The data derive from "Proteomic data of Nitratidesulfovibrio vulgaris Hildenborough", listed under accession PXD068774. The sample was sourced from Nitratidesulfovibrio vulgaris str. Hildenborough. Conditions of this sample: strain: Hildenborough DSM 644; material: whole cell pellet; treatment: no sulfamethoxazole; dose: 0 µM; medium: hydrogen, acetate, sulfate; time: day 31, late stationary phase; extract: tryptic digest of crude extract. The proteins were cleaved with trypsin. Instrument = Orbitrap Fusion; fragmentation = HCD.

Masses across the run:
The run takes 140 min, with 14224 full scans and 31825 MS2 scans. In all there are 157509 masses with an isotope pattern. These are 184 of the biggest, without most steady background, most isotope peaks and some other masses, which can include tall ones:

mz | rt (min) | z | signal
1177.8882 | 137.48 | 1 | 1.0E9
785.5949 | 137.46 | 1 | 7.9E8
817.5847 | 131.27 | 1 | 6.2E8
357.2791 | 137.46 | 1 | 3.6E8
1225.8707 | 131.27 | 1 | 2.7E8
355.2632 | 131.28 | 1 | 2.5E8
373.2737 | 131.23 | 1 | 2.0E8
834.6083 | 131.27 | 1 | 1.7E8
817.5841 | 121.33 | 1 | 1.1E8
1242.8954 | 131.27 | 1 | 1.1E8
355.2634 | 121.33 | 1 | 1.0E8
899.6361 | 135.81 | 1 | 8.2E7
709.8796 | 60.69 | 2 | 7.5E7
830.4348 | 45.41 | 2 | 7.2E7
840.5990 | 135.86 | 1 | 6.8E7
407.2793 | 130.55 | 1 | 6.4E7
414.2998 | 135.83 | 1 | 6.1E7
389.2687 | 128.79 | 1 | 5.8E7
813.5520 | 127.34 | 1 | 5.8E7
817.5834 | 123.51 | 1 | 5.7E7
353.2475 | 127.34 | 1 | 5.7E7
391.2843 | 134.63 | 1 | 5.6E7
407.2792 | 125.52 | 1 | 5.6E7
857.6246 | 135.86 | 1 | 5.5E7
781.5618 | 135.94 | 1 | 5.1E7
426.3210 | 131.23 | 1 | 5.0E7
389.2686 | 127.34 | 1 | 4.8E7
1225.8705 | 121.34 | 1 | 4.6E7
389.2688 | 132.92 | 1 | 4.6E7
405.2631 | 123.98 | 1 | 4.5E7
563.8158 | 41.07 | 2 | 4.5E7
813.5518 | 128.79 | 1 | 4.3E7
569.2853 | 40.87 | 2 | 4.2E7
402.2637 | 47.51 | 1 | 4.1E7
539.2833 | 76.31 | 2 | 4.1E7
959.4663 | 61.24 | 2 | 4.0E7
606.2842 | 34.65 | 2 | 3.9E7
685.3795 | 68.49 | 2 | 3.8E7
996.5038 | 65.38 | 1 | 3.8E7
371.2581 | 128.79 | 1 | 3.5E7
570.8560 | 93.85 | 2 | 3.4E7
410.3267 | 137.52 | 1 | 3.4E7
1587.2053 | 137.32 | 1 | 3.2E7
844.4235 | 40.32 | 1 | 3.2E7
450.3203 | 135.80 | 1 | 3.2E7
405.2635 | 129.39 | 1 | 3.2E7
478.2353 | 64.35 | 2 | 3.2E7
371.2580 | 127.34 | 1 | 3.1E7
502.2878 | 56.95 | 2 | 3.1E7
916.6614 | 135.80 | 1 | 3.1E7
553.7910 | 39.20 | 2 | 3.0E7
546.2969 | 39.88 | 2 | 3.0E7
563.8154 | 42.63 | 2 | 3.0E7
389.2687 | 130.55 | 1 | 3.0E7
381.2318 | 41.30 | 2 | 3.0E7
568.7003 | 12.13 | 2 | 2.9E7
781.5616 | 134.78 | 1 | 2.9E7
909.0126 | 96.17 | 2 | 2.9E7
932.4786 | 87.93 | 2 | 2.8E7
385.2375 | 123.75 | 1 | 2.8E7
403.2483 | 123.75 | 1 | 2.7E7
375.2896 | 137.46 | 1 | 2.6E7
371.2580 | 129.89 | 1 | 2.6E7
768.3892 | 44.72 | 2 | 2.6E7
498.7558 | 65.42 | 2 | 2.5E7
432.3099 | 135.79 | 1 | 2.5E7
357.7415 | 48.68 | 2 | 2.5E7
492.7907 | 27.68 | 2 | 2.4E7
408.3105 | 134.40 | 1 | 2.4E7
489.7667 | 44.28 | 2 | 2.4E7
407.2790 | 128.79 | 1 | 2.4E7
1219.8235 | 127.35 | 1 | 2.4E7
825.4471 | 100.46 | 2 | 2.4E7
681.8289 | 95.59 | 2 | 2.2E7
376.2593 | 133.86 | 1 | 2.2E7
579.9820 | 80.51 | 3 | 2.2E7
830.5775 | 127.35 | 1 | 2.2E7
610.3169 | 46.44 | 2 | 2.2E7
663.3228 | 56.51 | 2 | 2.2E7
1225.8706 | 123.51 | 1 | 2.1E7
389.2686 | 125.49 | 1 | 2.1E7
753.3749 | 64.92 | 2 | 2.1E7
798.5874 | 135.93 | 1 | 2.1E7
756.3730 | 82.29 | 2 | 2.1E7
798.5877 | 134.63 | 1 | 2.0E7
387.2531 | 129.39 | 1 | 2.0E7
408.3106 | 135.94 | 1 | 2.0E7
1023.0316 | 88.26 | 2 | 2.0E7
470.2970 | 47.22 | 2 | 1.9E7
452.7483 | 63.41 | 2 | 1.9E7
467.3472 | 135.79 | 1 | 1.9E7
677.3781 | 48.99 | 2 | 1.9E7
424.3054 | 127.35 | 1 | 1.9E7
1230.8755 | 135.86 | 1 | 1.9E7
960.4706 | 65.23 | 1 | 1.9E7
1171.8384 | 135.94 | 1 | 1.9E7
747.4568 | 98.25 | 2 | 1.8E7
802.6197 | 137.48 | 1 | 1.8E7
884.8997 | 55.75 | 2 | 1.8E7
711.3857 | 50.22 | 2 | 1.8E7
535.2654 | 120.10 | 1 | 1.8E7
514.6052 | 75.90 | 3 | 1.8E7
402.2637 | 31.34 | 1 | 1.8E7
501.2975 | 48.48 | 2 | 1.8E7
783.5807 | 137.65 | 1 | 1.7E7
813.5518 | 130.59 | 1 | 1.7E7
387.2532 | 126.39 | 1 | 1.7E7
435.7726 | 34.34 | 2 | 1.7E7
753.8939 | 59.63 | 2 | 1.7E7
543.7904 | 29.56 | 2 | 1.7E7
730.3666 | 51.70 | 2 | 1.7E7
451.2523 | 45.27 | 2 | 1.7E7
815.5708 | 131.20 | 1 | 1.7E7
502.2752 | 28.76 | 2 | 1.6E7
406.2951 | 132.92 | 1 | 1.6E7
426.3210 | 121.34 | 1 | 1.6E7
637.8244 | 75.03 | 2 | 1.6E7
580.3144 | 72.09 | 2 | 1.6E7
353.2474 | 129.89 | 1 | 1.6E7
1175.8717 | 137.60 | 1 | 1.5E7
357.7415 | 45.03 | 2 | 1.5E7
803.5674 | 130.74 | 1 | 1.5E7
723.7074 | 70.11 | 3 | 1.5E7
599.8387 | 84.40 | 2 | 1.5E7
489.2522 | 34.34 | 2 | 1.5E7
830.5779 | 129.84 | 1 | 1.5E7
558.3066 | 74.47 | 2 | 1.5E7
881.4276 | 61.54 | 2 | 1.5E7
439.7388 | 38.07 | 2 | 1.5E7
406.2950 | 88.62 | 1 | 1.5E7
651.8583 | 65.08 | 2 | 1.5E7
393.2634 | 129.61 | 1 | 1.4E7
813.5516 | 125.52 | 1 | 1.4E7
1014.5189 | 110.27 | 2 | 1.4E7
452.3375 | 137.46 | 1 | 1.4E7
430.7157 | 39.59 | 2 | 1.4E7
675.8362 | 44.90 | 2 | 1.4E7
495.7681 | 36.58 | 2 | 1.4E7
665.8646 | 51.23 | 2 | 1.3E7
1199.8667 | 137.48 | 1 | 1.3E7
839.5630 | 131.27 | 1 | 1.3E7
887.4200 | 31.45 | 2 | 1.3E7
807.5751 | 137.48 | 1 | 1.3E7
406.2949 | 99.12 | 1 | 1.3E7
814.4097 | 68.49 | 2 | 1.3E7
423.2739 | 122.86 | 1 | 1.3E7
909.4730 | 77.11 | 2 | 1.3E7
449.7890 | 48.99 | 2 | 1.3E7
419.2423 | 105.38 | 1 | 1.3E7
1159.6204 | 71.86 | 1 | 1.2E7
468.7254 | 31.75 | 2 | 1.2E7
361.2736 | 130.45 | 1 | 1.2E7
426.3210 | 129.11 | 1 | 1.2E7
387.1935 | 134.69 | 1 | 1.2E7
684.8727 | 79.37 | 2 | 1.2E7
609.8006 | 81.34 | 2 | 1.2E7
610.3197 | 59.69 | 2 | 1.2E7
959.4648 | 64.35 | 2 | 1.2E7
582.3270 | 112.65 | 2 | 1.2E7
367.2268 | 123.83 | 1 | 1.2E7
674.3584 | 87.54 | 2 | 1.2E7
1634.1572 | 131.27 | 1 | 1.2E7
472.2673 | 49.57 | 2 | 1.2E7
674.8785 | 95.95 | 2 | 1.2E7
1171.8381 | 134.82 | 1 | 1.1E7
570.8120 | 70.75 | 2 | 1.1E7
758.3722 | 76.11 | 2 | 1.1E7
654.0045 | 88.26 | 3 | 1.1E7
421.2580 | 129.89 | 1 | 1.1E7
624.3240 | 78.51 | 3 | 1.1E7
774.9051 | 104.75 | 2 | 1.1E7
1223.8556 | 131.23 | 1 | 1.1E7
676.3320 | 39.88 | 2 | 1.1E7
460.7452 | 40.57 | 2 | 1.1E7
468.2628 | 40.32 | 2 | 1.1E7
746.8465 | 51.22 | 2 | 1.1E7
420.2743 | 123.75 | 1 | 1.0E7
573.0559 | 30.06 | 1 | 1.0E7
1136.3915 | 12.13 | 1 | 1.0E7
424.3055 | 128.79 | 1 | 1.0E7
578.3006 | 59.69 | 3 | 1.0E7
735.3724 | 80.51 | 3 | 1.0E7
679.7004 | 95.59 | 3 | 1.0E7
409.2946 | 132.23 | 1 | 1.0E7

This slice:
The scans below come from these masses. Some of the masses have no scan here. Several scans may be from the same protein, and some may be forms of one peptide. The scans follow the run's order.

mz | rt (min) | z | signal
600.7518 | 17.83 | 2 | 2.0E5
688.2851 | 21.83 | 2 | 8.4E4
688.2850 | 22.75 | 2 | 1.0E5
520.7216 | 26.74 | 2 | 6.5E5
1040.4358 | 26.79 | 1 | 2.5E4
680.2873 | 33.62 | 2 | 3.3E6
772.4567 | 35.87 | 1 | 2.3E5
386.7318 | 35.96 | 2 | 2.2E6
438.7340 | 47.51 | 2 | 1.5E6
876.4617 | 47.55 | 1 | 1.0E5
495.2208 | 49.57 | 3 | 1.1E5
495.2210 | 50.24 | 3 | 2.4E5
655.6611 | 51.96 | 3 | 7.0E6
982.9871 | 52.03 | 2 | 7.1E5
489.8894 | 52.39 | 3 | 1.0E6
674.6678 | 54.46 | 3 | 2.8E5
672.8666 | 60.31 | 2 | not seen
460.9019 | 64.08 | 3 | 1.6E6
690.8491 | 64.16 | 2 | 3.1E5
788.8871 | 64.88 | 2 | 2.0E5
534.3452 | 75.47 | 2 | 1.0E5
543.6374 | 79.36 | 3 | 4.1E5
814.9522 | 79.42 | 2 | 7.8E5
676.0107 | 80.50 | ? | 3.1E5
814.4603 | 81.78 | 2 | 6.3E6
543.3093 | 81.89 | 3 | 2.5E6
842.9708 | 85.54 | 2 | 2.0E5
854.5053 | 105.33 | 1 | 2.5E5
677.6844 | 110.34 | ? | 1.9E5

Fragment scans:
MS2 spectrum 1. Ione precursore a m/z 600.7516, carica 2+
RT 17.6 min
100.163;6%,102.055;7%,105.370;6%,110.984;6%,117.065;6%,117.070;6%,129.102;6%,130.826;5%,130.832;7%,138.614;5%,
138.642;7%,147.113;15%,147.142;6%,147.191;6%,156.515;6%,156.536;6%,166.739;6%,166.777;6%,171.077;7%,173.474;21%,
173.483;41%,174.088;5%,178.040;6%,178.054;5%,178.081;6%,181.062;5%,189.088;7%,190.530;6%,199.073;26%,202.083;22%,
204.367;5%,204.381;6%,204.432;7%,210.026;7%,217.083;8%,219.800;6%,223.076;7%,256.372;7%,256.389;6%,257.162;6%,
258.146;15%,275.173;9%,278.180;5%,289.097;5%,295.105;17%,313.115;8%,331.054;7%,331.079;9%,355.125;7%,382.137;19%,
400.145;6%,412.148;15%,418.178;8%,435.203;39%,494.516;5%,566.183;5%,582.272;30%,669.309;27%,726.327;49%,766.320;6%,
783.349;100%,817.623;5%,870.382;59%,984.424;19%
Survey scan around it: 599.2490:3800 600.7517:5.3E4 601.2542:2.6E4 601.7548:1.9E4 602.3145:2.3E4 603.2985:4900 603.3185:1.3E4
Likeliest peptide: ESNSGGSFC(cam)QK
Assignment confidence: 99%
Protein: Aldehyde:ferredoxin oxidoreductase, tungsten-containing (aor, Q72CV4)
Fragment assignments: a1 = 102.055, y1-H2O = 129.102, y1 = 147.113, int(SN-CO) = 174.088, a2 = 189.088, b2-H2O = 199.073, int(SN) = 202.083, b2 = 217.083, y2-H2O = 257.162, y2-NH3 = 258.146, y2 = 275.173, int(C(cam)Q) = 289.097, b3-H2O = 313.115, b4-H2O = 400.145, y3-NH3 = 418.178, y3 = 435.203, y4 = 582.272, y5 = 669.309, y6 = 726.327, y7-NH3 = 766.320, y7 = 783.349, y8 = 870.382, y9 = 984.424

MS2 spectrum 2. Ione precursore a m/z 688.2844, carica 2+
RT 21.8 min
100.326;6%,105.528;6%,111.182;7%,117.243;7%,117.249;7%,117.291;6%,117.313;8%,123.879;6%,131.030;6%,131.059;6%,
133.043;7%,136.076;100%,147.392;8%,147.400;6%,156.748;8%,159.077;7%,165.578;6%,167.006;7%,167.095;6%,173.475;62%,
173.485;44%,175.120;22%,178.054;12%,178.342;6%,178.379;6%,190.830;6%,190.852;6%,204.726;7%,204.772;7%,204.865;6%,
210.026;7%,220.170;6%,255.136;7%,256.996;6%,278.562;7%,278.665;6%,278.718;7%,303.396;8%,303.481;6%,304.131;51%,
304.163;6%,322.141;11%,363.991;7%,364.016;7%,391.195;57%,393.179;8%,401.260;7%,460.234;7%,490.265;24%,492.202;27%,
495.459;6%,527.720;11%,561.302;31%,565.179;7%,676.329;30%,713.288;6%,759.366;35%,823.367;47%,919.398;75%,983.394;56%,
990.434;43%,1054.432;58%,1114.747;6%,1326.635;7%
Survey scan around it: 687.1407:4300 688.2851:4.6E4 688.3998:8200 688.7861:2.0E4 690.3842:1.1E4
Likeliest peptide: GTYAC(cam)M(ox)DAVSER
Assignment confidence: 99%
Protein: Aldehyde:ferredoxin oxidoreductase, tungsten-containing (aor, Q72CV4)
Fragment assignments: Imm-C(cam) = 133.043, Imm-Y = 136.076, b2 = 159.077, y1 = 175.120, b3-H2O = 304.131, y2 = 304.163, b3 = 322.141, y3 = 391.195, b4 = 393.179, y4 = 490.265, y8++ = 492.202, y9++ = 527.720, y5 = 561.302, y6 = 676.329, y7-CH4SO = 759.366, y7 = 823.367, y8-CH4SO = 919.398, y8 = 983.394, y9-CH4SO = 990.434, y9 = 1054.432

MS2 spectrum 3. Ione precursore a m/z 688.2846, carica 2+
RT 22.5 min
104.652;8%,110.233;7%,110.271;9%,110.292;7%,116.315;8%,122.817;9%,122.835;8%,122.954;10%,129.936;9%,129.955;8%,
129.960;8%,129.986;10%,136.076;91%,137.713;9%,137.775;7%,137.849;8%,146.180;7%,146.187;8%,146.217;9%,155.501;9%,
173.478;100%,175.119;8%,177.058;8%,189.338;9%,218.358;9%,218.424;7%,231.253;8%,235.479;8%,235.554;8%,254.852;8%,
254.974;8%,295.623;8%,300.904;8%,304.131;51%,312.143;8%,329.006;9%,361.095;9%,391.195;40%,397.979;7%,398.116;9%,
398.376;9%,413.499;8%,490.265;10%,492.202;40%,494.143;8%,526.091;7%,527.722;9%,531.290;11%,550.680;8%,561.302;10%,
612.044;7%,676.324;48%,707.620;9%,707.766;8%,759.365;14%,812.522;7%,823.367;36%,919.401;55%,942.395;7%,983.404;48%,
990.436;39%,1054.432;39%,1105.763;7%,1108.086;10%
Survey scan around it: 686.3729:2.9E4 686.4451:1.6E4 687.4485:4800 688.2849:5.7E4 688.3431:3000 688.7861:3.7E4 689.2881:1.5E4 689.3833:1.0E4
Same precursor as scan 2. The peaks in common include scan 2's y4, y5, y6, y7, y8, y8++, y9 and y9++.
Likeliest peptide: GTYAC(cam)M(ox)DAVSER
Assignment confidence: 99%
Protein: Aldehyde:ferredoxin oxidoreductase, tungsten-containing (aor, Q72CV4)
Fragment assignments: Imm-Y = 136.076, y1 = 175.119, b3-H2O = 304.131, y3 = 391.195, y4 = 490.265, y8++ = 492.202, int(AC(cam)M(ox)D) = 494.143, y9++ = 527.722, y5 = 561.302, y6 = 676.324, y7-CH4SO = 759.365, y7 = 823.367, y8-CH4SO = 919.401, y8 = 983.404, y9-CH4SO = 990.436, y9 = 1054.432

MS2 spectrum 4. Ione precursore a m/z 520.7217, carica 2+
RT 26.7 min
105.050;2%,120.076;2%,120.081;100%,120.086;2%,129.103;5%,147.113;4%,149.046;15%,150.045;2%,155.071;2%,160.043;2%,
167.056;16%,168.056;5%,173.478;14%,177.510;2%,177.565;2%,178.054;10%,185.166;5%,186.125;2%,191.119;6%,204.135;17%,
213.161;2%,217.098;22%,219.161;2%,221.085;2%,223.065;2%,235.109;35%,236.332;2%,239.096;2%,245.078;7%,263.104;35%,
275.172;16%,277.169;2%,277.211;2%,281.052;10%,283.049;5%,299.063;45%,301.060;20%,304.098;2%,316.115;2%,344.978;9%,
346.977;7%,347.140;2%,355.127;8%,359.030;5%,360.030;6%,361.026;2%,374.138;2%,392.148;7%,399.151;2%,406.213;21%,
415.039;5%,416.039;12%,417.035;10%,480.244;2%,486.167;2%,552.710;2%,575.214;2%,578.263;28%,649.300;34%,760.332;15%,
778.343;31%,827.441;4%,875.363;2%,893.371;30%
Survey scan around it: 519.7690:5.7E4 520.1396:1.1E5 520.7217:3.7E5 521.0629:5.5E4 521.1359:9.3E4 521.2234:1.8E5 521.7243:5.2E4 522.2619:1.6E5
Likeliest peptide: FDEAGDMAGK
Assignment confidence: 99%
Protein: Aldehyde:ferredoxin oxidoreductase, tungsten-containing (aor, Q72CV4)
Fragment assignments: Imm-F = 120.081, y1-H2O = 129.103, y1 = 147.113, y2-H2O = 186.125, y2 = 204.135, a2 = 235.109, int(DE) = 245.078, b2 = 263.104, y3 = 275.172, int(GDM) = 304.098, int(DEA) = 316.115, b3-H2O = 374.138, b3 = 392.148, y4 = 406.213, y6 = 578.263, y7 = 649.300, y8-H2O = 760.332, y8 = 778.343, y9-H2O = 875.363, y9 = 893.371

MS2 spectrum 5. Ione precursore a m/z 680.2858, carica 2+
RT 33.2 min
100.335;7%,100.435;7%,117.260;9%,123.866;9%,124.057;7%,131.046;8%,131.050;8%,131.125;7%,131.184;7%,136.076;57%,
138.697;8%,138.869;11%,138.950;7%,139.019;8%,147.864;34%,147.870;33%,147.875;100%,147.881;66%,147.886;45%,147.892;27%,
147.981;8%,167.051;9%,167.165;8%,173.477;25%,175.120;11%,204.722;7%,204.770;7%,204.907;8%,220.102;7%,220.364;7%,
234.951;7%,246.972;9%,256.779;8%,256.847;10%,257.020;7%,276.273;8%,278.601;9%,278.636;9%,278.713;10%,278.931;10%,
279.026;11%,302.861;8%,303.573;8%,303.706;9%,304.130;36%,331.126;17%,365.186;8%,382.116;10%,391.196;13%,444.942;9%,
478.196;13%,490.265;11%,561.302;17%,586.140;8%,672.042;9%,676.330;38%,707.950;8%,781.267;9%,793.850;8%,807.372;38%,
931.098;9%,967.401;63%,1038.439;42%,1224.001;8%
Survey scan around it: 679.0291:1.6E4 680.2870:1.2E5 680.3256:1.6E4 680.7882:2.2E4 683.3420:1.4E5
Compared with scan 2, the neutral mass is about 16.00 Da lighter. Shared peaks include that scan's y1, y3, y4, y5 and y6. Moved by the same mass: scan 2's y7 to 807.372, y8 to 967.401, y9 to 1038.439.
Likeliest peptide: GTYAC(cam)MDAVSER
Assignment confidence: 99%
Protein: Aldehyde:ferredoxin oxidoreductase, tungsten-containing (aor, Q72CV4)
Fragment assignments: Imm-Y = 136.076, y1 = 175.120, b3-H2O = 304.130, y3 = 391.196, y4 = 490.265, y5 = 561.302, y6 = 676.330, b7-H2O = 781.267, y7 = 807.372, y8 = 967.401, y9 = 1038.439

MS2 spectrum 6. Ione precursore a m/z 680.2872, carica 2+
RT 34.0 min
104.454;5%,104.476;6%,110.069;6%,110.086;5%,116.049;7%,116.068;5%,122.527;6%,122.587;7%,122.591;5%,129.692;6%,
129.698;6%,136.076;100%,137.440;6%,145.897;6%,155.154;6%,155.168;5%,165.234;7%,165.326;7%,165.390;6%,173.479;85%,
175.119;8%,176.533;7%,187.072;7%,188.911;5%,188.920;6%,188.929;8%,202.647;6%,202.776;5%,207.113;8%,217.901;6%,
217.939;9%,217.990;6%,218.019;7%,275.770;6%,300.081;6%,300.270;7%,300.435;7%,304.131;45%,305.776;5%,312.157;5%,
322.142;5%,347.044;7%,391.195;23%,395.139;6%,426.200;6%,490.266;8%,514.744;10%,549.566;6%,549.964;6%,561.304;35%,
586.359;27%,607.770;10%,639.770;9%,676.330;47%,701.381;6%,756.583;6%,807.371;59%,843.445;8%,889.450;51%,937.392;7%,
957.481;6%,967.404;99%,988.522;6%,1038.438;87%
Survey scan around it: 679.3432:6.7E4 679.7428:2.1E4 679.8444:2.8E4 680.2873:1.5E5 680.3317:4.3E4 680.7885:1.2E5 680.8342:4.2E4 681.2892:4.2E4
Same precursor as scan 5. Recurring here: scan 5's y1, y3, y4, y5, y6, y7, y8 and y9.
Likeliest peptide: GTYAC(cam)MDAVSER
Assignment confidence: 99%
Protein: Aldehyde:ferredoxin oxidoreductase, tungsten-containing (aor, Q72CV4)
Fragment assignments: Imm-Y = 136.076, y1 = 175.119, int(DA) = 187.072, b3-H2O = 304.131, b3 = 322.142, y3 = 391.195, int(YAC(cam)) = 395.139, y4 = 490.266, y5 = 561.304, y6 = 676.330, y7 = 807.371, y8 = 967.404, y9 = 1038.438

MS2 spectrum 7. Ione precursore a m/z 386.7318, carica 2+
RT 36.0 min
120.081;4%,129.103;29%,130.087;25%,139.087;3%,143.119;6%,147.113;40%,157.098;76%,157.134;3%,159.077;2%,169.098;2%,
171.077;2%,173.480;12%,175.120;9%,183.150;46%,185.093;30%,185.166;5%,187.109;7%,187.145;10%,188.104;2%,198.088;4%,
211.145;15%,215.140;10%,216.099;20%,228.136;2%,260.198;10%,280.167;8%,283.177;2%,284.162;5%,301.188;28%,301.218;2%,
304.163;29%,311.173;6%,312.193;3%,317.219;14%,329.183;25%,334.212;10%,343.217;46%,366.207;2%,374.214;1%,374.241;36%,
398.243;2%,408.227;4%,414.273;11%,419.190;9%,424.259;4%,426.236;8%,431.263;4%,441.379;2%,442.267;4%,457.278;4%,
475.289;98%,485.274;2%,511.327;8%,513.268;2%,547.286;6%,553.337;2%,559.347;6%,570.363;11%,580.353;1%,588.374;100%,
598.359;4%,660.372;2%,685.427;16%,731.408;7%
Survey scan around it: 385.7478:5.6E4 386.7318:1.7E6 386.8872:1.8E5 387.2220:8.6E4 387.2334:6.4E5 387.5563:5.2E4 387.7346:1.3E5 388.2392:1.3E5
Likeliest peptide: SPLTGGIK
Assignment confidence: 99%
Protein: Aldehyde:ferredoxin oxidoreductase, tungsten-containing (aor, Q72CV4)
Fragment assignments: y1-H2O = 129.103, y1-NH3 = 130.087, y1 = 147.113, a2 = 157.098, int(TG) = 159.077, int(PL-CO) = 183.150, b2 = 185.093, int(LT-CO) = 187.145, int(TGG-H2O) = 198.088, int(PL) = 211.145, int(LT) = 215.140, int(TGG) = 216.099, int(GGI) = 228.136, y2 = 260.198, b3-H2O = 280.167, int(PLT) = 312.193, y3 = 317.219, int(LTGG) = 329.183, y7-H2O++ = 334.212, y7++ = 343.217, y4 = 374.241, int(PLTGG) = 426.236, y5-H2O = 457.278, y5 = 475.289, a6 = 485.274, b6 = 513.268, y6-H2O = 570.363, y6 = 588.374, y7 = 685.427

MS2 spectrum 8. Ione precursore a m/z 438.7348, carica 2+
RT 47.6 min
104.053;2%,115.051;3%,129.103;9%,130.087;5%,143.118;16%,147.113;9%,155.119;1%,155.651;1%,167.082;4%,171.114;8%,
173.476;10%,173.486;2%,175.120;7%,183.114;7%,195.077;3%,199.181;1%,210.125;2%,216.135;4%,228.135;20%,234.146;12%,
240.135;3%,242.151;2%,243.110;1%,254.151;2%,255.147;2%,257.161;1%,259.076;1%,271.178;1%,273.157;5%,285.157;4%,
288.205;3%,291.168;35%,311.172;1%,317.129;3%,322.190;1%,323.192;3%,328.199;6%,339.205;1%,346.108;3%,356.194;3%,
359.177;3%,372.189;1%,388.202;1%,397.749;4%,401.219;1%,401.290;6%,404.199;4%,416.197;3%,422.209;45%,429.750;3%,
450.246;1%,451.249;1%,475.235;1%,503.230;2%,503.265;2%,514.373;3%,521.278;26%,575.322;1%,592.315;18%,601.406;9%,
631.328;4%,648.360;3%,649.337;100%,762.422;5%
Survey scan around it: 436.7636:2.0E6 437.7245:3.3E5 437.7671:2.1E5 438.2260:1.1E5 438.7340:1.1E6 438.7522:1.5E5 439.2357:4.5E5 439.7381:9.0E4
Likeliest peptide: GGLGAVMGSK
Assignment confidence: 99%
Protein: Aldehyde:ferredoxin oxidoreductase, tungsten-containing (aor, Q72CV4)
Fragment assignments: Imm-M = 104.053, b2 = 115.051, y1-H2O = 129.103, y1-NH3 = 130.087, int(GL-CO) = 143.118, y1 = 147.113, int(GL) = 171.114, b3-H2O = 210.125, y2-H2O = 216.135, b3 = 228.135, y2 = 234.146, int(LGA) = 242.151, a4 = 257.161, y3-H2O = 273.157, b4 = 285.157, y3 = 291.168, a5 = 328.199, b5 = 356.194, int(GAVM) = 359.177, y9-H2O++ = 401.219, y4-H2O = 404.199, y4 = 422.209, y5-H2O = 503.265, y5 = 521.278, y6 = 592.315, y7-H2O = 631.328, y7 = 649.337, y8 = 762.422

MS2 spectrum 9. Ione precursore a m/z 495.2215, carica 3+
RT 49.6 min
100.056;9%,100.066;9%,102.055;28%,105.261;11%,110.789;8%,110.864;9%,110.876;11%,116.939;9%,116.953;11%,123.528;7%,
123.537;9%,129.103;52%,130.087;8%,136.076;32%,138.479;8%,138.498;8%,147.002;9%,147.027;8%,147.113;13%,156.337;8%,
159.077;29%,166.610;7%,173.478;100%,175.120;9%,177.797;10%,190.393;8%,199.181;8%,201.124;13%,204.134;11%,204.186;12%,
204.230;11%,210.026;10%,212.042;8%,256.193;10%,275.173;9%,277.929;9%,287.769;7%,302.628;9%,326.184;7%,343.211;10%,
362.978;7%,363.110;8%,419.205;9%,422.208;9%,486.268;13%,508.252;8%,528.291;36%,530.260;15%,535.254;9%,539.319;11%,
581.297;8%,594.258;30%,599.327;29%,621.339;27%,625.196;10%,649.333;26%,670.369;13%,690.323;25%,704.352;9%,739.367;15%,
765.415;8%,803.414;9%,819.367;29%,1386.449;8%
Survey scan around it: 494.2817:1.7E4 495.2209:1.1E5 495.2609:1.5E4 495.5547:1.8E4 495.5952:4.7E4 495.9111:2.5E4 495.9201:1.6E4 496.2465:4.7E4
Against scan 4, this peptide measures about 443.21 Da heavier. The peaks in common include scan 4's y1, y2 and y3.
Likeliest peptide: DGVRFDEAGDM(ox)AGK
Assignment confidence: 90%
Protein: Aldehyde:ferredoxin oxidoreductase, tungsten-containing (aor, Q72CV4)
Fragment assignments: Imm-E = 102.055, y1-H2O = 129.103, y1-NH3 = 130.087, y1 = 147.113, y2 = 204.134, y3 = 275.173, y4 = 422.208, y6-CH4SO = 530.260, y6 = 594.258, b6 = 690.323, b7 = 819.367
Probable second peptide in the scan: MQLAVAAEAAGQPAR, 3+, precursor 495.26. Ions: y1 = 175.120, y3 = 343.211, y5 = 528.291, y6 = 599.327, y7 = 670.369

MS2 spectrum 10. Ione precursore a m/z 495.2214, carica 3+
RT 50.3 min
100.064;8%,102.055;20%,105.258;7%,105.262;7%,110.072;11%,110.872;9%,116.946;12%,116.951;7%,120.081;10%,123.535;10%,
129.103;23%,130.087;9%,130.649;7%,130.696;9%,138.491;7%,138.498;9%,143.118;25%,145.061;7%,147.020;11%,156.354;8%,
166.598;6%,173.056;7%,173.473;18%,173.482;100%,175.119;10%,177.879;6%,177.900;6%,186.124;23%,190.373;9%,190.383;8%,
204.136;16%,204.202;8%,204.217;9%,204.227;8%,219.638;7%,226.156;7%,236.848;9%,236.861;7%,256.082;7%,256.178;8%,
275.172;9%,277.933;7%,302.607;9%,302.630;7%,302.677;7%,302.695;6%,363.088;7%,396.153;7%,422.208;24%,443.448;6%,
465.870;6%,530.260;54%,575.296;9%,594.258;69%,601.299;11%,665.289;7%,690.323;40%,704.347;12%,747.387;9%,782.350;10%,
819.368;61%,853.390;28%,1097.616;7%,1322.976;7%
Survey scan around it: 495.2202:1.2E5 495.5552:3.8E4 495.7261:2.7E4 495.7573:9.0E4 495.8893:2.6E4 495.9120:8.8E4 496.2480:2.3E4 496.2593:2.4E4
Same precursor as scan 9. Recurring here: scan 9's b6, b7, y2, y3, y4 and y6.
Likeliest peptide: DGVRFDEAGDM(ox)AGK
Assignment confidence: 99%
Protein: Aldehyde:ferredoxin oxidoreductase, tungsten-containing (aor, Q72CV4)
Fragment assignments: Imm-E = 102.055, Imm-F = 120.081, y1-H2O = 129.103, y1-NH3 = 130.087, a2 = 145.061, b2 = 173.056, y2-H2O = 186.124, y2 = 204.136, y3 = 275.172, y4 = 422.208, y6-CH4SO = 530.260, b5 = 575.296, y6 = 594.258, y7-CH4SO = 601.299, y7 = 665.289, b6 = 690.323, b7 = 819.368

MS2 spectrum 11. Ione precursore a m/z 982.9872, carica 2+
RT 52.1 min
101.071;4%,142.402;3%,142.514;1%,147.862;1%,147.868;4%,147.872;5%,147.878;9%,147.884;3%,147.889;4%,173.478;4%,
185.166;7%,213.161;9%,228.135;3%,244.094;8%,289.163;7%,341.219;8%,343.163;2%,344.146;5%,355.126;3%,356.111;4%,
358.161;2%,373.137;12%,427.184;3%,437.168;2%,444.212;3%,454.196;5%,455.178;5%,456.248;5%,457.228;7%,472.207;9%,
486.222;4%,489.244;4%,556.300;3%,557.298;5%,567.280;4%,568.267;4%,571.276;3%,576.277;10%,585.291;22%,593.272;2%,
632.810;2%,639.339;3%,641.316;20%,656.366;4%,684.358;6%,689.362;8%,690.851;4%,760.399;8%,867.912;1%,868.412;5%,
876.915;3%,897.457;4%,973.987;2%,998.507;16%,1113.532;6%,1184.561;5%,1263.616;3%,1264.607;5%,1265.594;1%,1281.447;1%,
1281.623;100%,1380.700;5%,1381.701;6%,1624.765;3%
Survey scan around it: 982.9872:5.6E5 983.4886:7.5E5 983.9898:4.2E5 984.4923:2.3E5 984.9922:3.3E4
Likeliest peptide: LVQDEVPADTHALSAENR
Assignment confidence: 99%
Protein: Aldehyde:ferredoxin oxidoreductase, tungsten-containing (aor, Q72CV4)
Fragment assignments: Imm-Q = 101.071, a2 = 185.166, b2 = 213.161, int(VQ) = 228.135, int(QD) = 244.094, y2 = 289.163, b3 = 341.219, int(VQD) = 343.163, int(DEV) = 344.146, int(QDE-H2O) = 355.126, int(QDE) = 373.137, b4 = 456.248, int(VQDE) = 472.207, y4 = 489.244, a5 = 557.298, b5-H2O = 567.280, b5-NH3 = 568.267, y5 = 576.277, b5 = 585.291, int(PADTHA) = 593.272, y12++ = 641.316, a6 = 656.366, b6 = 684.358, y6 = 689.362, y13++ = 690.851, y7 = 760.399, y16-H2O++ = 867.912, y16++ = 876.915, y8 = 897.457, precursor-H2O++ = 973.987, y9 = 998.507, y10 = 1113.532, y11 = 1184.561, y12-H2O = 1263.616, y12-NH3 = 1264.607, y12 = 1281.623, y13 = 1380.700, y13 isotope = 1381.701, y15 = 1624.765

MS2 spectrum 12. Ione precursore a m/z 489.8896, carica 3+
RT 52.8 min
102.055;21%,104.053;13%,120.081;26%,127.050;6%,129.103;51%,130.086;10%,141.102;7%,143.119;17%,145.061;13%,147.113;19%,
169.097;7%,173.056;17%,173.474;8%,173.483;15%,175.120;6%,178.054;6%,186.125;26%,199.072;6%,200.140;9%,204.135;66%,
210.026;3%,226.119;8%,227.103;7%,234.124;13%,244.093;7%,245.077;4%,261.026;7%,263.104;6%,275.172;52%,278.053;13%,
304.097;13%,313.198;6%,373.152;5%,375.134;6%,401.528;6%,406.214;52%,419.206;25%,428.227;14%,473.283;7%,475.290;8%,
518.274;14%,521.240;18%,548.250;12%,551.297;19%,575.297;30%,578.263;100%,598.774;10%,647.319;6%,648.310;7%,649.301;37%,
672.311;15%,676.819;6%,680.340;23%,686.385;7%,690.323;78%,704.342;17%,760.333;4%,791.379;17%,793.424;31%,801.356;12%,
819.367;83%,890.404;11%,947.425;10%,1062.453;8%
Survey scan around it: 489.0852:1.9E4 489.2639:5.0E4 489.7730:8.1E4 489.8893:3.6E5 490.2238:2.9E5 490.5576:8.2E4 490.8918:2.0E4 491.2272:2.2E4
Against scan 10, the neutral mass is about 16.00 Da lighter. Shared peaks include scan 10's b2, b5, b6, b7, y2 and y3. Moved by the same mass: scan 10's y4 to 406.214, y6 to 578.263, y7 to 649.301.
Likeliest peptide: DGVRFDEAGDMAGK
Assignment confidence: 99%
Protein: Aldehyde:ferredoxin oxidoreductase, tungsten-containing (aor, Q72CV4)
Fragment assignments: Imm-E = 102.055, Imm-M = 104.053, Imm-F = 120.081, y1-H2O = 129.103, y1-NH3 = 130.086, a2 = 145.061, y1 = 147.113, b2 = 173.056, y2-H2O = 186.125, y2 = 204.135, int(AGD) = 244.093, int(DE) = 245.077, int(FD) = 263.104, y3 = 275.172, int(GDM) = 304.097, int(GVR) = 313.198, int(AGDM) = 375.134, y4 = 406.214, int(RFD) = 419.206, b4 = 428.227, int(VRFD) = 518.274, y5 = 521.240, int(RFDE) = 548.250, b5 = 575.297, y6 = 578.263, y11++ = 598.774, y12++ = 648.310, y7 = 649.301, b6-H2O = 672.311, y13++ = 676.819, b6 = 690.323, y8-H2O = 760.333, b7-H2O = 801.356, b7 = 819.367, b8 = 890.404, b9 = 947.425, b10 = 1062.453

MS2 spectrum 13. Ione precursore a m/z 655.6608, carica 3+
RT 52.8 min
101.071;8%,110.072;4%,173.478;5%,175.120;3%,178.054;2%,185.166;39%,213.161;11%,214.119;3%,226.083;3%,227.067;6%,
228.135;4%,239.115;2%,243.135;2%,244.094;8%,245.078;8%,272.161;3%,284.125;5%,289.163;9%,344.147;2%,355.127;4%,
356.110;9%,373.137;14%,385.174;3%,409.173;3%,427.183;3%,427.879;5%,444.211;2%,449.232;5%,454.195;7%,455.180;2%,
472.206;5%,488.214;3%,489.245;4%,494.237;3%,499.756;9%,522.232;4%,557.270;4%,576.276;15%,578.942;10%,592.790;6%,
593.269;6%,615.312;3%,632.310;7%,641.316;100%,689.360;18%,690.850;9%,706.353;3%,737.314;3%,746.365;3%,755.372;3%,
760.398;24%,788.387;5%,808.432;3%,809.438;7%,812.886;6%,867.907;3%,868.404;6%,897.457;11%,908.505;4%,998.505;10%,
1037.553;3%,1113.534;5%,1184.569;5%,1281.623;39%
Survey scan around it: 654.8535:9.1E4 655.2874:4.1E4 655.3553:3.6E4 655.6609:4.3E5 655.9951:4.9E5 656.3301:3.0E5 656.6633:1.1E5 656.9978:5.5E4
The same neutral mass as scan 11, at another charge. Shared peaks include scan 11's y7, y8, y9, y10, y11, y12, y12++ and y13++.
Likeliest peptide: LVQDEVPADTHALSAENR
Assignment confidence: 99%
Protein: Aldehyde:ferredoxin oxidoreductase, tungsten-containing (aor, Q72CV4)
Fragment assignments: Imm-Q = 101.071, Imm-H = 110.072, y1 = 175.120, a2 = 185.166, b2 = 213.161, int(DE-H2O) = 227.067, int(VQ) = 228.135, int(TH) = 239.115, int(QD) = 244.094, int(DE) = 245.078, int(ALS) = 272.161, int(PAD) = 284.125, y2 = 289.163, int(DEV) = 344.147, int(QDE-H2O) = 355.127, int(QDE) = 373.137, int(PADT) = 385.174, y8++ = 449.232, int(VQDE) = 472.206, y4 = 489.245, y9++ = 499.756, int(PADTH) = 522.232, y10++ = 557.270, y5 = 576.276, y11++ = 592.790, int(PADTHA) = 593.269, y12-H2O++ = 632.310, y12++ = 641.316, y6 = 689.360, y13++ = 690.850, y14-H2O++ = 746.365, y14++ = 755.372, y7 = 760.398, y15++ = 812.886, y16-H2O++ = 867.907, y16-NH3++ = 868.404, y8 = 897.457, y9 = 998.505, y10 = 1113.534, y11 = 1184.569, y12 = 1281.623

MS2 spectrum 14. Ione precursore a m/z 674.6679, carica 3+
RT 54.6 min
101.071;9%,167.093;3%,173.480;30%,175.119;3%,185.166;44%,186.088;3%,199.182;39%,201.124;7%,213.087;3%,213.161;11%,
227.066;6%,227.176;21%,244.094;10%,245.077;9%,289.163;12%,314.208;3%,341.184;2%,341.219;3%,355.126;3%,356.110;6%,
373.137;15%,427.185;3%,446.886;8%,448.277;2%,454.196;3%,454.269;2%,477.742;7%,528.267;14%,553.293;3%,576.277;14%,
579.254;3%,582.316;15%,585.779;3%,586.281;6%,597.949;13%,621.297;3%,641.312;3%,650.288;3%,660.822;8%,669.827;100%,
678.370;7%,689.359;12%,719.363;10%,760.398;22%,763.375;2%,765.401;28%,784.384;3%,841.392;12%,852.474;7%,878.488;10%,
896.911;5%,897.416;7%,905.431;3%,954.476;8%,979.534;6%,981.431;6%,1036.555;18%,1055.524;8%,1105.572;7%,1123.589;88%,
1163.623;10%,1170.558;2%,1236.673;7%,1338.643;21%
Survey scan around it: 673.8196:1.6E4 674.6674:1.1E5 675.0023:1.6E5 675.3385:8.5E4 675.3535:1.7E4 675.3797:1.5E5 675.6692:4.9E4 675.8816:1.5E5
Against scan 13, the neutral mass is about 57.02 Da heavier. The peaks in common include scan 13's b2, y1, y2, y5, y6 and y7. Shifted by that mass, divided by the ion's charge: that scan's y8 to 954.476, y8++ to 477.742, y9 to 1055.524, y9++ to 528.267, y10 to 1170.558.
Likeliest peptide: LVQDEVPADTH(cam)ALSAENR
Assignment confidence: 90%
Protein: Aldehyde:ferredoxin oxidoreductase, tungsten-containing (aor, Q72CV4)
Fragment assignments: Imm-Q = 101.071, y1 = 175.119, a2 = 185.166, int(LS) = 201.124, b2 = 213.161, int(DE-H2O) = 227.066, int(QD) = 244.094, int(DE) = 245.077, y2 = 289.163, b3 = 341.219, int(QDE-H2O) = 355.126, int(QDE) = 373.137, y8++ = 477.742, y9++ = 528.267, y5 = 576.277, int(PADTH(cam)) = 579.254, y10++ = 585.779, y11++ = 621.297, int(PADTH(cam)A) = 650.288, y12-H2O++ = 660.822, y12++ = 669.827, y6 = 689.359, y13++ = 719.363, y7 = 760.398, y15++ = 841.392, y16-NH3++ = 896.911, y16-NH3++ isotope = 897.416, y16++ = 905.431, y8 = 954.476, y9 = 1055.524, y10 = 1170.558, y12 = 1338.643

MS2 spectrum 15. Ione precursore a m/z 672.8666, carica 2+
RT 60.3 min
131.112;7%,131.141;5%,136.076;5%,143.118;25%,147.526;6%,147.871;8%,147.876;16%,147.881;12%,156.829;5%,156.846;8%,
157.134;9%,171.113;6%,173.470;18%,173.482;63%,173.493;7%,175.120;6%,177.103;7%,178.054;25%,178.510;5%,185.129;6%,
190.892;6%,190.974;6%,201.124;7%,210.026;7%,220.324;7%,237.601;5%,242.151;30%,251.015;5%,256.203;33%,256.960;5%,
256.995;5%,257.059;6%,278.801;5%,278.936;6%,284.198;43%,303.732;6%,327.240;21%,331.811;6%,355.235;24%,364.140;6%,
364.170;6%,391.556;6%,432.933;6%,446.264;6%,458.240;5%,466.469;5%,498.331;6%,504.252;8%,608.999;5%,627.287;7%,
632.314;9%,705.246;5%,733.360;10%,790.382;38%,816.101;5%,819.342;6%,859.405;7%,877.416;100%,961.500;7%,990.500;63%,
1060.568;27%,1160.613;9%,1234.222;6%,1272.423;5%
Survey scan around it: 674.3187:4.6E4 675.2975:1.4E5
Likeliest peptide: AIGLLSGTGAANSGR
Assignment confidence: 99%
Protein: Aldehyde:ferredoxin oxidoreductase, tungsten-containing (aor, Q72CV4)
Fragment assignments: a2 = 157.134, y1 = 175.120, b2 = 185.129, b3 = 242.151, int(IGL) = 284.198, a4 = 327.240, b4 = 355.235, y5 = 504.252, y7 = 632.314, y8 = 733.360, y9 = 790.382, y10-H2O = 859.405, y10 = 877.416, y11 = 990.500, y13 = 1160.613

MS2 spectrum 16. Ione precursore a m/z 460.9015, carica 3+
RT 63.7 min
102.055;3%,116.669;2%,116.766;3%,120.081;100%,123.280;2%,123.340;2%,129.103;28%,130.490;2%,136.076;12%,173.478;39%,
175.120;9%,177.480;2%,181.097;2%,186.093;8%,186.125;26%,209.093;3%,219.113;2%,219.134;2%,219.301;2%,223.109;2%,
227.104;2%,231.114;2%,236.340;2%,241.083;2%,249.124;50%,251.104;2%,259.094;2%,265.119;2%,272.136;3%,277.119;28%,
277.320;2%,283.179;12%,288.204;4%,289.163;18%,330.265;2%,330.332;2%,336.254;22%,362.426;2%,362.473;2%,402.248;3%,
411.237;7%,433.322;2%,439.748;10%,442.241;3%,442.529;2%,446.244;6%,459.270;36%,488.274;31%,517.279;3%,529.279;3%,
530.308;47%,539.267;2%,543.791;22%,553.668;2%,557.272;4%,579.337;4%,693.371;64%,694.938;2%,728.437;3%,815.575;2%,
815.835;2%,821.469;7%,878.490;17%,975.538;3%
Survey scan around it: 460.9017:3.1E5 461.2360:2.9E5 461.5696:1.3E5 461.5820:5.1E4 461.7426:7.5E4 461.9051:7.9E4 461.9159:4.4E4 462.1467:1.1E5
Likeliest peptide: FEEPGKYAGLGGR
Assignment confidence: 99%
Protein: Aldehyde:ferredoxin oxidoreductase, tungsten-containing (aor, Q72CV4)
Fragment assignments: Imm-E = 102.055, Imm-F = 120.081, Imm-Y = 136.076, y1 = 175.120, int(GK) = 186.125, int(EP-H2O) = 209.093, int(EP) = 227.104, int(EE-H2O) = 241.083, a2 = 249.124, int(EE) = 259.094, y3-NH3 = 272.136, b2 = 277.119, int(PGK) = 283.179, y3 = 289.163, y4 = 402.248, y8++ = 411.237, y9++ = 439.748, y5-NH3 = 442.241, int(PGKY) = 446.244, y5 = 459.270, y10++ = 488.274, int(PGKYA) = 517.279, y6 = 530.308, y11-H2O++ = 543.791, y7 = 693.371, y8 = 821.469, y9 = 878.490, y10 = 975.538

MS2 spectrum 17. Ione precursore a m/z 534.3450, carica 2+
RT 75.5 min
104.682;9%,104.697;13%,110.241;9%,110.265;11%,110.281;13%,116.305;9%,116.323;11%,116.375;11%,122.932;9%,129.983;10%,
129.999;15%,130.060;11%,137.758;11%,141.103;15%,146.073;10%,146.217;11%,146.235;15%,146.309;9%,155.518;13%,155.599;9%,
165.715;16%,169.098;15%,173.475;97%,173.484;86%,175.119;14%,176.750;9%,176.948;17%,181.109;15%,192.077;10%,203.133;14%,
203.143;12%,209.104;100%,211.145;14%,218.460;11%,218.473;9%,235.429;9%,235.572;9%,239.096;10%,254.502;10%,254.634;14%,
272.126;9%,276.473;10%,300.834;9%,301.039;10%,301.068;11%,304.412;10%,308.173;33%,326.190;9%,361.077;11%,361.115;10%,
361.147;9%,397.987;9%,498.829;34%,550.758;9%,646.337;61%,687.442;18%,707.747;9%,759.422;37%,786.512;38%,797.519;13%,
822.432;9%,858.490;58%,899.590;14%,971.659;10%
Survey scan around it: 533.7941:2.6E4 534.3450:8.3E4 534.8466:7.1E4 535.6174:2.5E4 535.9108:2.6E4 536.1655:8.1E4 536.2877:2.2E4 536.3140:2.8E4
Likeliest peptide: APLVNIVLTK
Assignment confidence: 65%
Protein: Aldehyde:ferredoxin oxidoreductase, tungsten-containing (aor, Q72CV4), if the peptide is right
Fragment assignments: a2 = 141.103, b2 = 169.098, y9++ = 498.829, y6 = 687.442, y7 = 786.512, y8 = 899.590

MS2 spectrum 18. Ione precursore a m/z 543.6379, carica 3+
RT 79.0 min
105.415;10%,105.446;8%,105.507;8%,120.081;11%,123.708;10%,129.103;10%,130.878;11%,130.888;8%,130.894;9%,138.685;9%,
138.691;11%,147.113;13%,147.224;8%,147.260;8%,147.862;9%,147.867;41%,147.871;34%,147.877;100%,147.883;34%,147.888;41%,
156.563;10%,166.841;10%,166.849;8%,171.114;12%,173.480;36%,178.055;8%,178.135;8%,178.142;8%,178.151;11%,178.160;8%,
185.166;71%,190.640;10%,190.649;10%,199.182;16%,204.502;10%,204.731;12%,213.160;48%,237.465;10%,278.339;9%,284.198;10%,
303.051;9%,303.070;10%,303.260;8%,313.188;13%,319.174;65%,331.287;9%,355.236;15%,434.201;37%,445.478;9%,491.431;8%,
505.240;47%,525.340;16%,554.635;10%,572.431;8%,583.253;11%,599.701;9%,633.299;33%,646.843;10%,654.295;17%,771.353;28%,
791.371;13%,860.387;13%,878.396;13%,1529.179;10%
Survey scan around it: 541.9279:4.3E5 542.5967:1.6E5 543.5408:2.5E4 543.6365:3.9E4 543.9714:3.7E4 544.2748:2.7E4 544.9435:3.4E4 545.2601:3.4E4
Likeliest peptide: IVAAIGLLSGTGAAN(deam)SGR
Assignment confidence: 99%
Protein: Aldehyde:ferredoxin oxidoreductase, tungsten-containing (aor, Q72CV4)
Fragment assignments: a2 = 185.166, b2 = 213.160, b3 = 284.198, int(AAIG) = 313.188, y3 = 319.174, b4 = 355.236, y4 = 434.201, y5 = 505.240, b6 = 525.340, y7 = 633.299, y9 = 791.371, y10-H2O = 860.387, y10 = 878.396

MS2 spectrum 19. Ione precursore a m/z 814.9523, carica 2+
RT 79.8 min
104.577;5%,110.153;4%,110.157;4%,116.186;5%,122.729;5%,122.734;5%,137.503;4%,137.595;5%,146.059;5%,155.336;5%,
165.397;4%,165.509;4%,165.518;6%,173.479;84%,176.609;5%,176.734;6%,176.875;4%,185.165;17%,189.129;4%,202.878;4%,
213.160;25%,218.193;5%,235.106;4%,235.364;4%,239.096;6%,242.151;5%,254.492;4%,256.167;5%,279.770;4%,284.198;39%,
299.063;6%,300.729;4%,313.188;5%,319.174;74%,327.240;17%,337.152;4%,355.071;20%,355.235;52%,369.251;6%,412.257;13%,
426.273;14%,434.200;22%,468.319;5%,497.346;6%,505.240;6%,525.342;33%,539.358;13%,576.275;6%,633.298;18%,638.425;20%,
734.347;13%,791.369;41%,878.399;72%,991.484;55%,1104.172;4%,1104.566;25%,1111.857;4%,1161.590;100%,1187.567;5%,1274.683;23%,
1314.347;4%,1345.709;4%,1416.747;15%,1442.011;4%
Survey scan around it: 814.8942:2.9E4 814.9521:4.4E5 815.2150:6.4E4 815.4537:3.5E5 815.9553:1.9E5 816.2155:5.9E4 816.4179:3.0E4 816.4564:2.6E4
The same neutral mass as scan 18, in a different charge state. The peaks in common include scan 18's b4, b6, y3, y4, y5, y7, y9 and y10.
Likeliest peptide: IVAAIGLLSGTGAAN(deam)SGR
Assignment confidence: 99%
Protein: Aldehyde:ferredoxin oxidoreductase, tungsten-containing (aor, Q72CV4)
Fragment assignments: a2 = 185.165, b2 = 213.160, int(VAA) = 242.151, int(AAI) = 256.167, b3 = 284.198, int(AAIG) = 313.188, y3 = 319.174, a4 = 327.240, b4 = 355.235, y4 = 434.200, b5 = 468.319, a6 = 497.346, y5 = 505.240, b6 = 525.342, y6 = 576.275, y7 = 633.298, b7 = 638.425, y8 = 734.347, y9 = 791.369, y10 = 878.399, y11 = 991.484, y12 = 1104.566, y13 = 1161.590, y14 = 1274.683, y15 = 1345.709, y16 = 1416.747

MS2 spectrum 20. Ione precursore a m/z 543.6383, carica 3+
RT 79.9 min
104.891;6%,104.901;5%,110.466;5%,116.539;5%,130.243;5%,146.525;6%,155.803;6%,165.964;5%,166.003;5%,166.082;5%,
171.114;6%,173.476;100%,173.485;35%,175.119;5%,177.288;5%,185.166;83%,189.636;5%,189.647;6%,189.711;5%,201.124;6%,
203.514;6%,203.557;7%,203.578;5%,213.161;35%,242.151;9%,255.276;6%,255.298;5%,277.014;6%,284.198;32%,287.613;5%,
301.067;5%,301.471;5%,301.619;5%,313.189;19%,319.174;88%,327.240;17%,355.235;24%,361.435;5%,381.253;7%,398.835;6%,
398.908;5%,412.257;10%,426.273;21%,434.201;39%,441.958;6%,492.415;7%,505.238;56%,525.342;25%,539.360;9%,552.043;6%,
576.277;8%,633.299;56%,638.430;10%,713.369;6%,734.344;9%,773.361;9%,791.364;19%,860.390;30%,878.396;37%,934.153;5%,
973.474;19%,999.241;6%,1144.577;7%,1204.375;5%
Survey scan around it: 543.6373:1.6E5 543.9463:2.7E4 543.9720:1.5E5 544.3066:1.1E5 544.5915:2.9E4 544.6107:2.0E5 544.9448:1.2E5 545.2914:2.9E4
Same precursor as scan 18. Recurring here: that scan's b4, b6, y3, y4, y5, y7, y9 and y10.
Likeliest peptide: IVAAIGLLSGTGAAN(deam)SGR
Assignment confidence: 99%
Protein: Aldehyde:ferredoxin oxidoreductase, tungsten-containing (aor, Q72CV4)
Fragment assignments: int(VA) = 171.114, y1 = 175.119, a2 = 185.166, int(LS) = 201.124, b2 = 213.161, int(VAA) = 242.151, b3 = 284.198, int(AAIG) = 313.189, y3 = 319.174, a4 = 327.240, b4 = 355.235, y4 = 434.201, y5 = 505.238, b6 = 525.342, y6 = 576.277, y7 = 633.299, b7 = 638.430, y8 = 734.344, y9-H2O = 773.361, y9 = 791.364, y10-H2O = 860.390, y10 = 878.396, y11-H2O = 973.474

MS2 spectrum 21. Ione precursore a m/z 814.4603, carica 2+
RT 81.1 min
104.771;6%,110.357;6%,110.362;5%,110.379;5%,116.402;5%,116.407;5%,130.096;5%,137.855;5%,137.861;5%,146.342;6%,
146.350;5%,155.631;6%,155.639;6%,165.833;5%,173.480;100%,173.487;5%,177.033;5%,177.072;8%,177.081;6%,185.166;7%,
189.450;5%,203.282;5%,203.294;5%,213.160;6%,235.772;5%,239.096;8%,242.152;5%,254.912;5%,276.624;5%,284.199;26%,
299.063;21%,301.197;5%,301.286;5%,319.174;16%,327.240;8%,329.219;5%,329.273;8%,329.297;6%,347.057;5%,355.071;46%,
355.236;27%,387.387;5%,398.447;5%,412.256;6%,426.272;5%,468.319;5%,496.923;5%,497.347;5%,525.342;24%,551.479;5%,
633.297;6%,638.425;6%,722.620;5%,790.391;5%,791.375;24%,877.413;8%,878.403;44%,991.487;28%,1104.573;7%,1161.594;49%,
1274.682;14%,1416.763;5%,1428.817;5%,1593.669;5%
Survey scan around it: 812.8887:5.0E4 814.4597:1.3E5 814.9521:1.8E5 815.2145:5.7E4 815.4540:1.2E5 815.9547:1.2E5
Relative to scan 19, the neutral mass is about 0.98 Da lighter. Shared peaks include that scan's b2, b3, b4, b5, b6, b7 and y3. Moved by the same mass: that scan's y9 to 790.391, y10 to 877.413.
Likeliest peptide: IVAAIGLLSGTGAANSGR
Assignment confidence: 99%
Protein: Aldehyde:ferredoxin oxidoreductase, tungsten-containing (aor, Q72CV4)
Fragment assignments: a2 = 185.166, b2 = 213.160, b3 = 284.199, y3 = 319.174, a4 = 327.240, b4 = 355.236, b5 = 468.319, a6 = 497.347, b6 = 525.342, b7 = 638.425, y9 = 790.391, y10 = 877.413

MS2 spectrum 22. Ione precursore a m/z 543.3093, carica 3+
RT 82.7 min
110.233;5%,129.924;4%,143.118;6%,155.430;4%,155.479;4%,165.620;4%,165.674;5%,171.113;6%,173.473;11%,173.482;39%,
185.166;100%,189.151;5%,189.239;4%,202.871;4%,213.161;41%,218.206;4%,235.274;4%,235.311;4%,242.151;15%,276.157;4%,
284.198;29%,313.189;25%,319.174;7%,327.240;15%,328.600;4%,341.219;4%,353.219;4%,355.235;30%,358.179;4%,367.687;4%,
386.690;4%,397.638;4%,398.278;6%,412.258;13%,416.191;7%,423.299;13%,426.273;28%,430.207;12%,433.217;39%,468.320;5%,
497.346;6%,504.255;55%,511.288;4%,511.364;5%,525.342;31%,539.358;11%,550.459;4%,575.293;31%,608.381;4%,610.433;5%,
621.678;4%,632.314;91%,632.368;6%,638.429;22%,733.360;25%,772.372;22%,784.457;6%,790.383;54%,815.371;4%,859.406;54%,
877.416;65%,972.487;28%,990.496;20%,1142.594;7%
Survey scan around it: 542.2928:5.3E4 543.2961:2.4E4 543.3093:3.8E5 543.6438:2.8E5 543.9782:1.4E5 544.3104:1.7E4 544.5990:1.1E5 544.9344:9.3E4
The same neutral mass as scan 21, at another charge, but 2 min later. Shared peaks include that scan's b3, b4, b5, b6, b7, y3, y9 and y10.
Likeliest peptide: IVAAIGLLSGTGAANSGR
Assignment confidence: 99%
Protein: Aldehyde:ferredoxin oxidoreductase, tungsten-containing (aor, Q72CV4)
Fragment assignments: int(VA-CO) = 143.118, int(VA) = 171.113, a2 = 185.166, b2 = 213.161, int(VAA) = 242.151, b3 = 284.198, int(AAIG) = 313.189, y3 = 319.174, a4 = 327.240, b4 = 355.235, y8-H2O++ = 358.179, y9-H2O++ = 386.690, y4-NH3 = 416.191, y10-H2O++ = 430.207, y4 = 433.217, b5 = 468.320, a6 = 497.346, y5 = 504.255, b6 = 525.342, y6 = 575.293, a7 = 610.433, y7 = 632.314, b7 = 638.429, y8 = 733.360, y9-H2O = 772.372, y9 = 790.383, y10-H2O = 859.406, y10 = 877.416, y11-H2O = 972.487, y11 = 990.496, y13-H2O = 1142.594

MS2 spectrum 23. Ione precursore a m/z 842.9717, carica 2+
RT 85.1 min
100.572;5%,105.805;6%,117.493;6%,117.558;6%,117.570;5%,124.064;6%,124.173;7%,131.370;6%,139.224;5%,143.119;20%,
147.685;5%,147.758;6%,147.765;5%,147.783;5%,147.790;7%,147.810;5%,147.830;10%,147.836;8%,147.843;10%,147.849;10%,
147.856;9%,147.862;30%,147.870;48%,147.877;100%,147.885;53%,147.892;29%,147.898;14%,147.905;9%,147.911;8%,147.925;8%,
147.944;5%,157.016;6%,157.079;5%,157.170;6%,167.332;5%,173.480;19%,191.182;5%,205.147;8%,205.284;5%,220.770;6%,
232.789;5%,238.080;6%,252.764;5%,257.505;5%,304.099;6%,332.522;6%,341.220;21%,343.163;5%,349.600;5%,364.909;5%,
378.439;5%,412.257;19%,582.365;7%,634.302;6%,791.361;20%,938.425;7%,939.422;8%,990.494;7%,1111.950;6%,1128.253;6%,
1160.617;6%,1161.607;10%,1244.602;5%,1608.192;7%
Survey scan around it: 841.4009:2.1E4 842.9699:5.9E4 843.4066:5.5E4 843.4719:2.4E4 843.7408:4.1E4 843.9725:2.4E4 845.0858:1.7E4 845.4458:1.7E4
Likeliest peptide: (cam)-IVAAIGLLSGTGAANSGR
Assignment confidence: 40%
Protein: Aldehyde:ferredoxin oxidoreductase, tungsten-containing (aor, Q72CV4), if the peptide is right
Fragment assignments: a1 = 143.119, b3 = 341.220, b4 = 412.257, b6 = 582.365, y11 = 990.494, y13 = 1160.617

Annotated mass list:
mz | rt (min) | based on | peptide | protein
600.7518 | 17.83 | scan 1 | ESNSGGSFC(cam)QK | aor
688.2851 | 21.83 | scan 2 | GTYAC(cam)M(ox)DAVSER | aor
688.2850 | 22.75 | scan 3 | GTYAC(cam)M(ox)DAVSER | aor
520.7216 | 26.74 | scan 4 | FDEAGDMAGK | aor
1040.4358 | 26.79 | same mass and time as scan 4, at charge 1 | FDEAGDMAGK | aor
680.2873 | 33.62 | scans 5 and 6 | GTYAC(cam)MDAVSER | aor
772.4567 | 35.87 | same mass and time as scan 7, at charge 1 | SPLTGGIK | aor
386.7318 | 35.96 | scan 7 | SPLTGGIK | aor
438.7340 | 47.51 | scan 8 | GGLGAVMGSK | aor
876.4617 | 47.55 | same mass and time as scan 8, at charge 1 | GGLGAVMGSK | aor
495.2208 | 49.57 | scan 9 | DGVRFDEAGDM(ox)AGK | aor
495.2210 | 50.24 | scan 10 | DGVRFDEAGDM(ox)AGK | aor
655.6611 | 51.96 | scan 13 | LVQDEVPADTHALSAENR | aor
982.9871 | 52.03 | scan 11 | LVQDEVPADTHALSAENR | aor
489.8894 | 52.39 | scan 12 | DGVRFDEAGDMAGK | aor
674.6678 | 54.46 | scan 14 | LVQDEVPADTH(cam)ALSAENR | aor
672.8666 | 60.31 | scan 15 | AIGLLSGTGAANSGR | aor
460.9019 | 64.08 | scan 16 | FEEPGKYAGLGGR | aor
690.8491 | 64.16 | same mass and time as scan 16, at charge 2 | FEEPGKYAGLGGR | aor
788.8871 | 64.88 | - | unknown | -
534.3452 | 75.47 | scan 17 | APLVNIVLTK (uncertain) | aor, if the peptide is right
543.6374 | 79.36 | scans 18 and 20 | IVAAIGLLSGTGAAN(deam)SGR | aor
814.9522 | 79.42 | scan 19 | IVAAIGLLSGTGAAN(deam)SGR | aor
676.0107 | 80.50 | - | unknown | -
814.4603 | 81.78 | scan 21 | IVAAIGLLSGTGAANSGR | aor
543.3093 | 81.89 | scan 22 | IVAAIGLLSGTGAANSGR | aor
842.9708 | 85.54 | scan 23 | (cam)-IVAAIGLLSGTGAANSGR (only a guess) | aor, if the peptide is right
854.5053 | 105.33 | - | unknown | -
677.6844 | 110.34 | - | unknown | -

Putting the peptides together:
- Scans 1, 2, 3, 4, 5, 6, 7, 8, 9, 10, 11, 12, 13, 14, 15, 16, 18, 19, 20, 21 and 22: 10 peptides of Aldehyde:ferredoxin oxidoreductase, tungsten-containing (aor, Q72CV4). These scans cover residues 16-28, 34-69, 76-94, 123-148 and 187-196 of its 576 residues. Scans 17 and 23 may belong here too.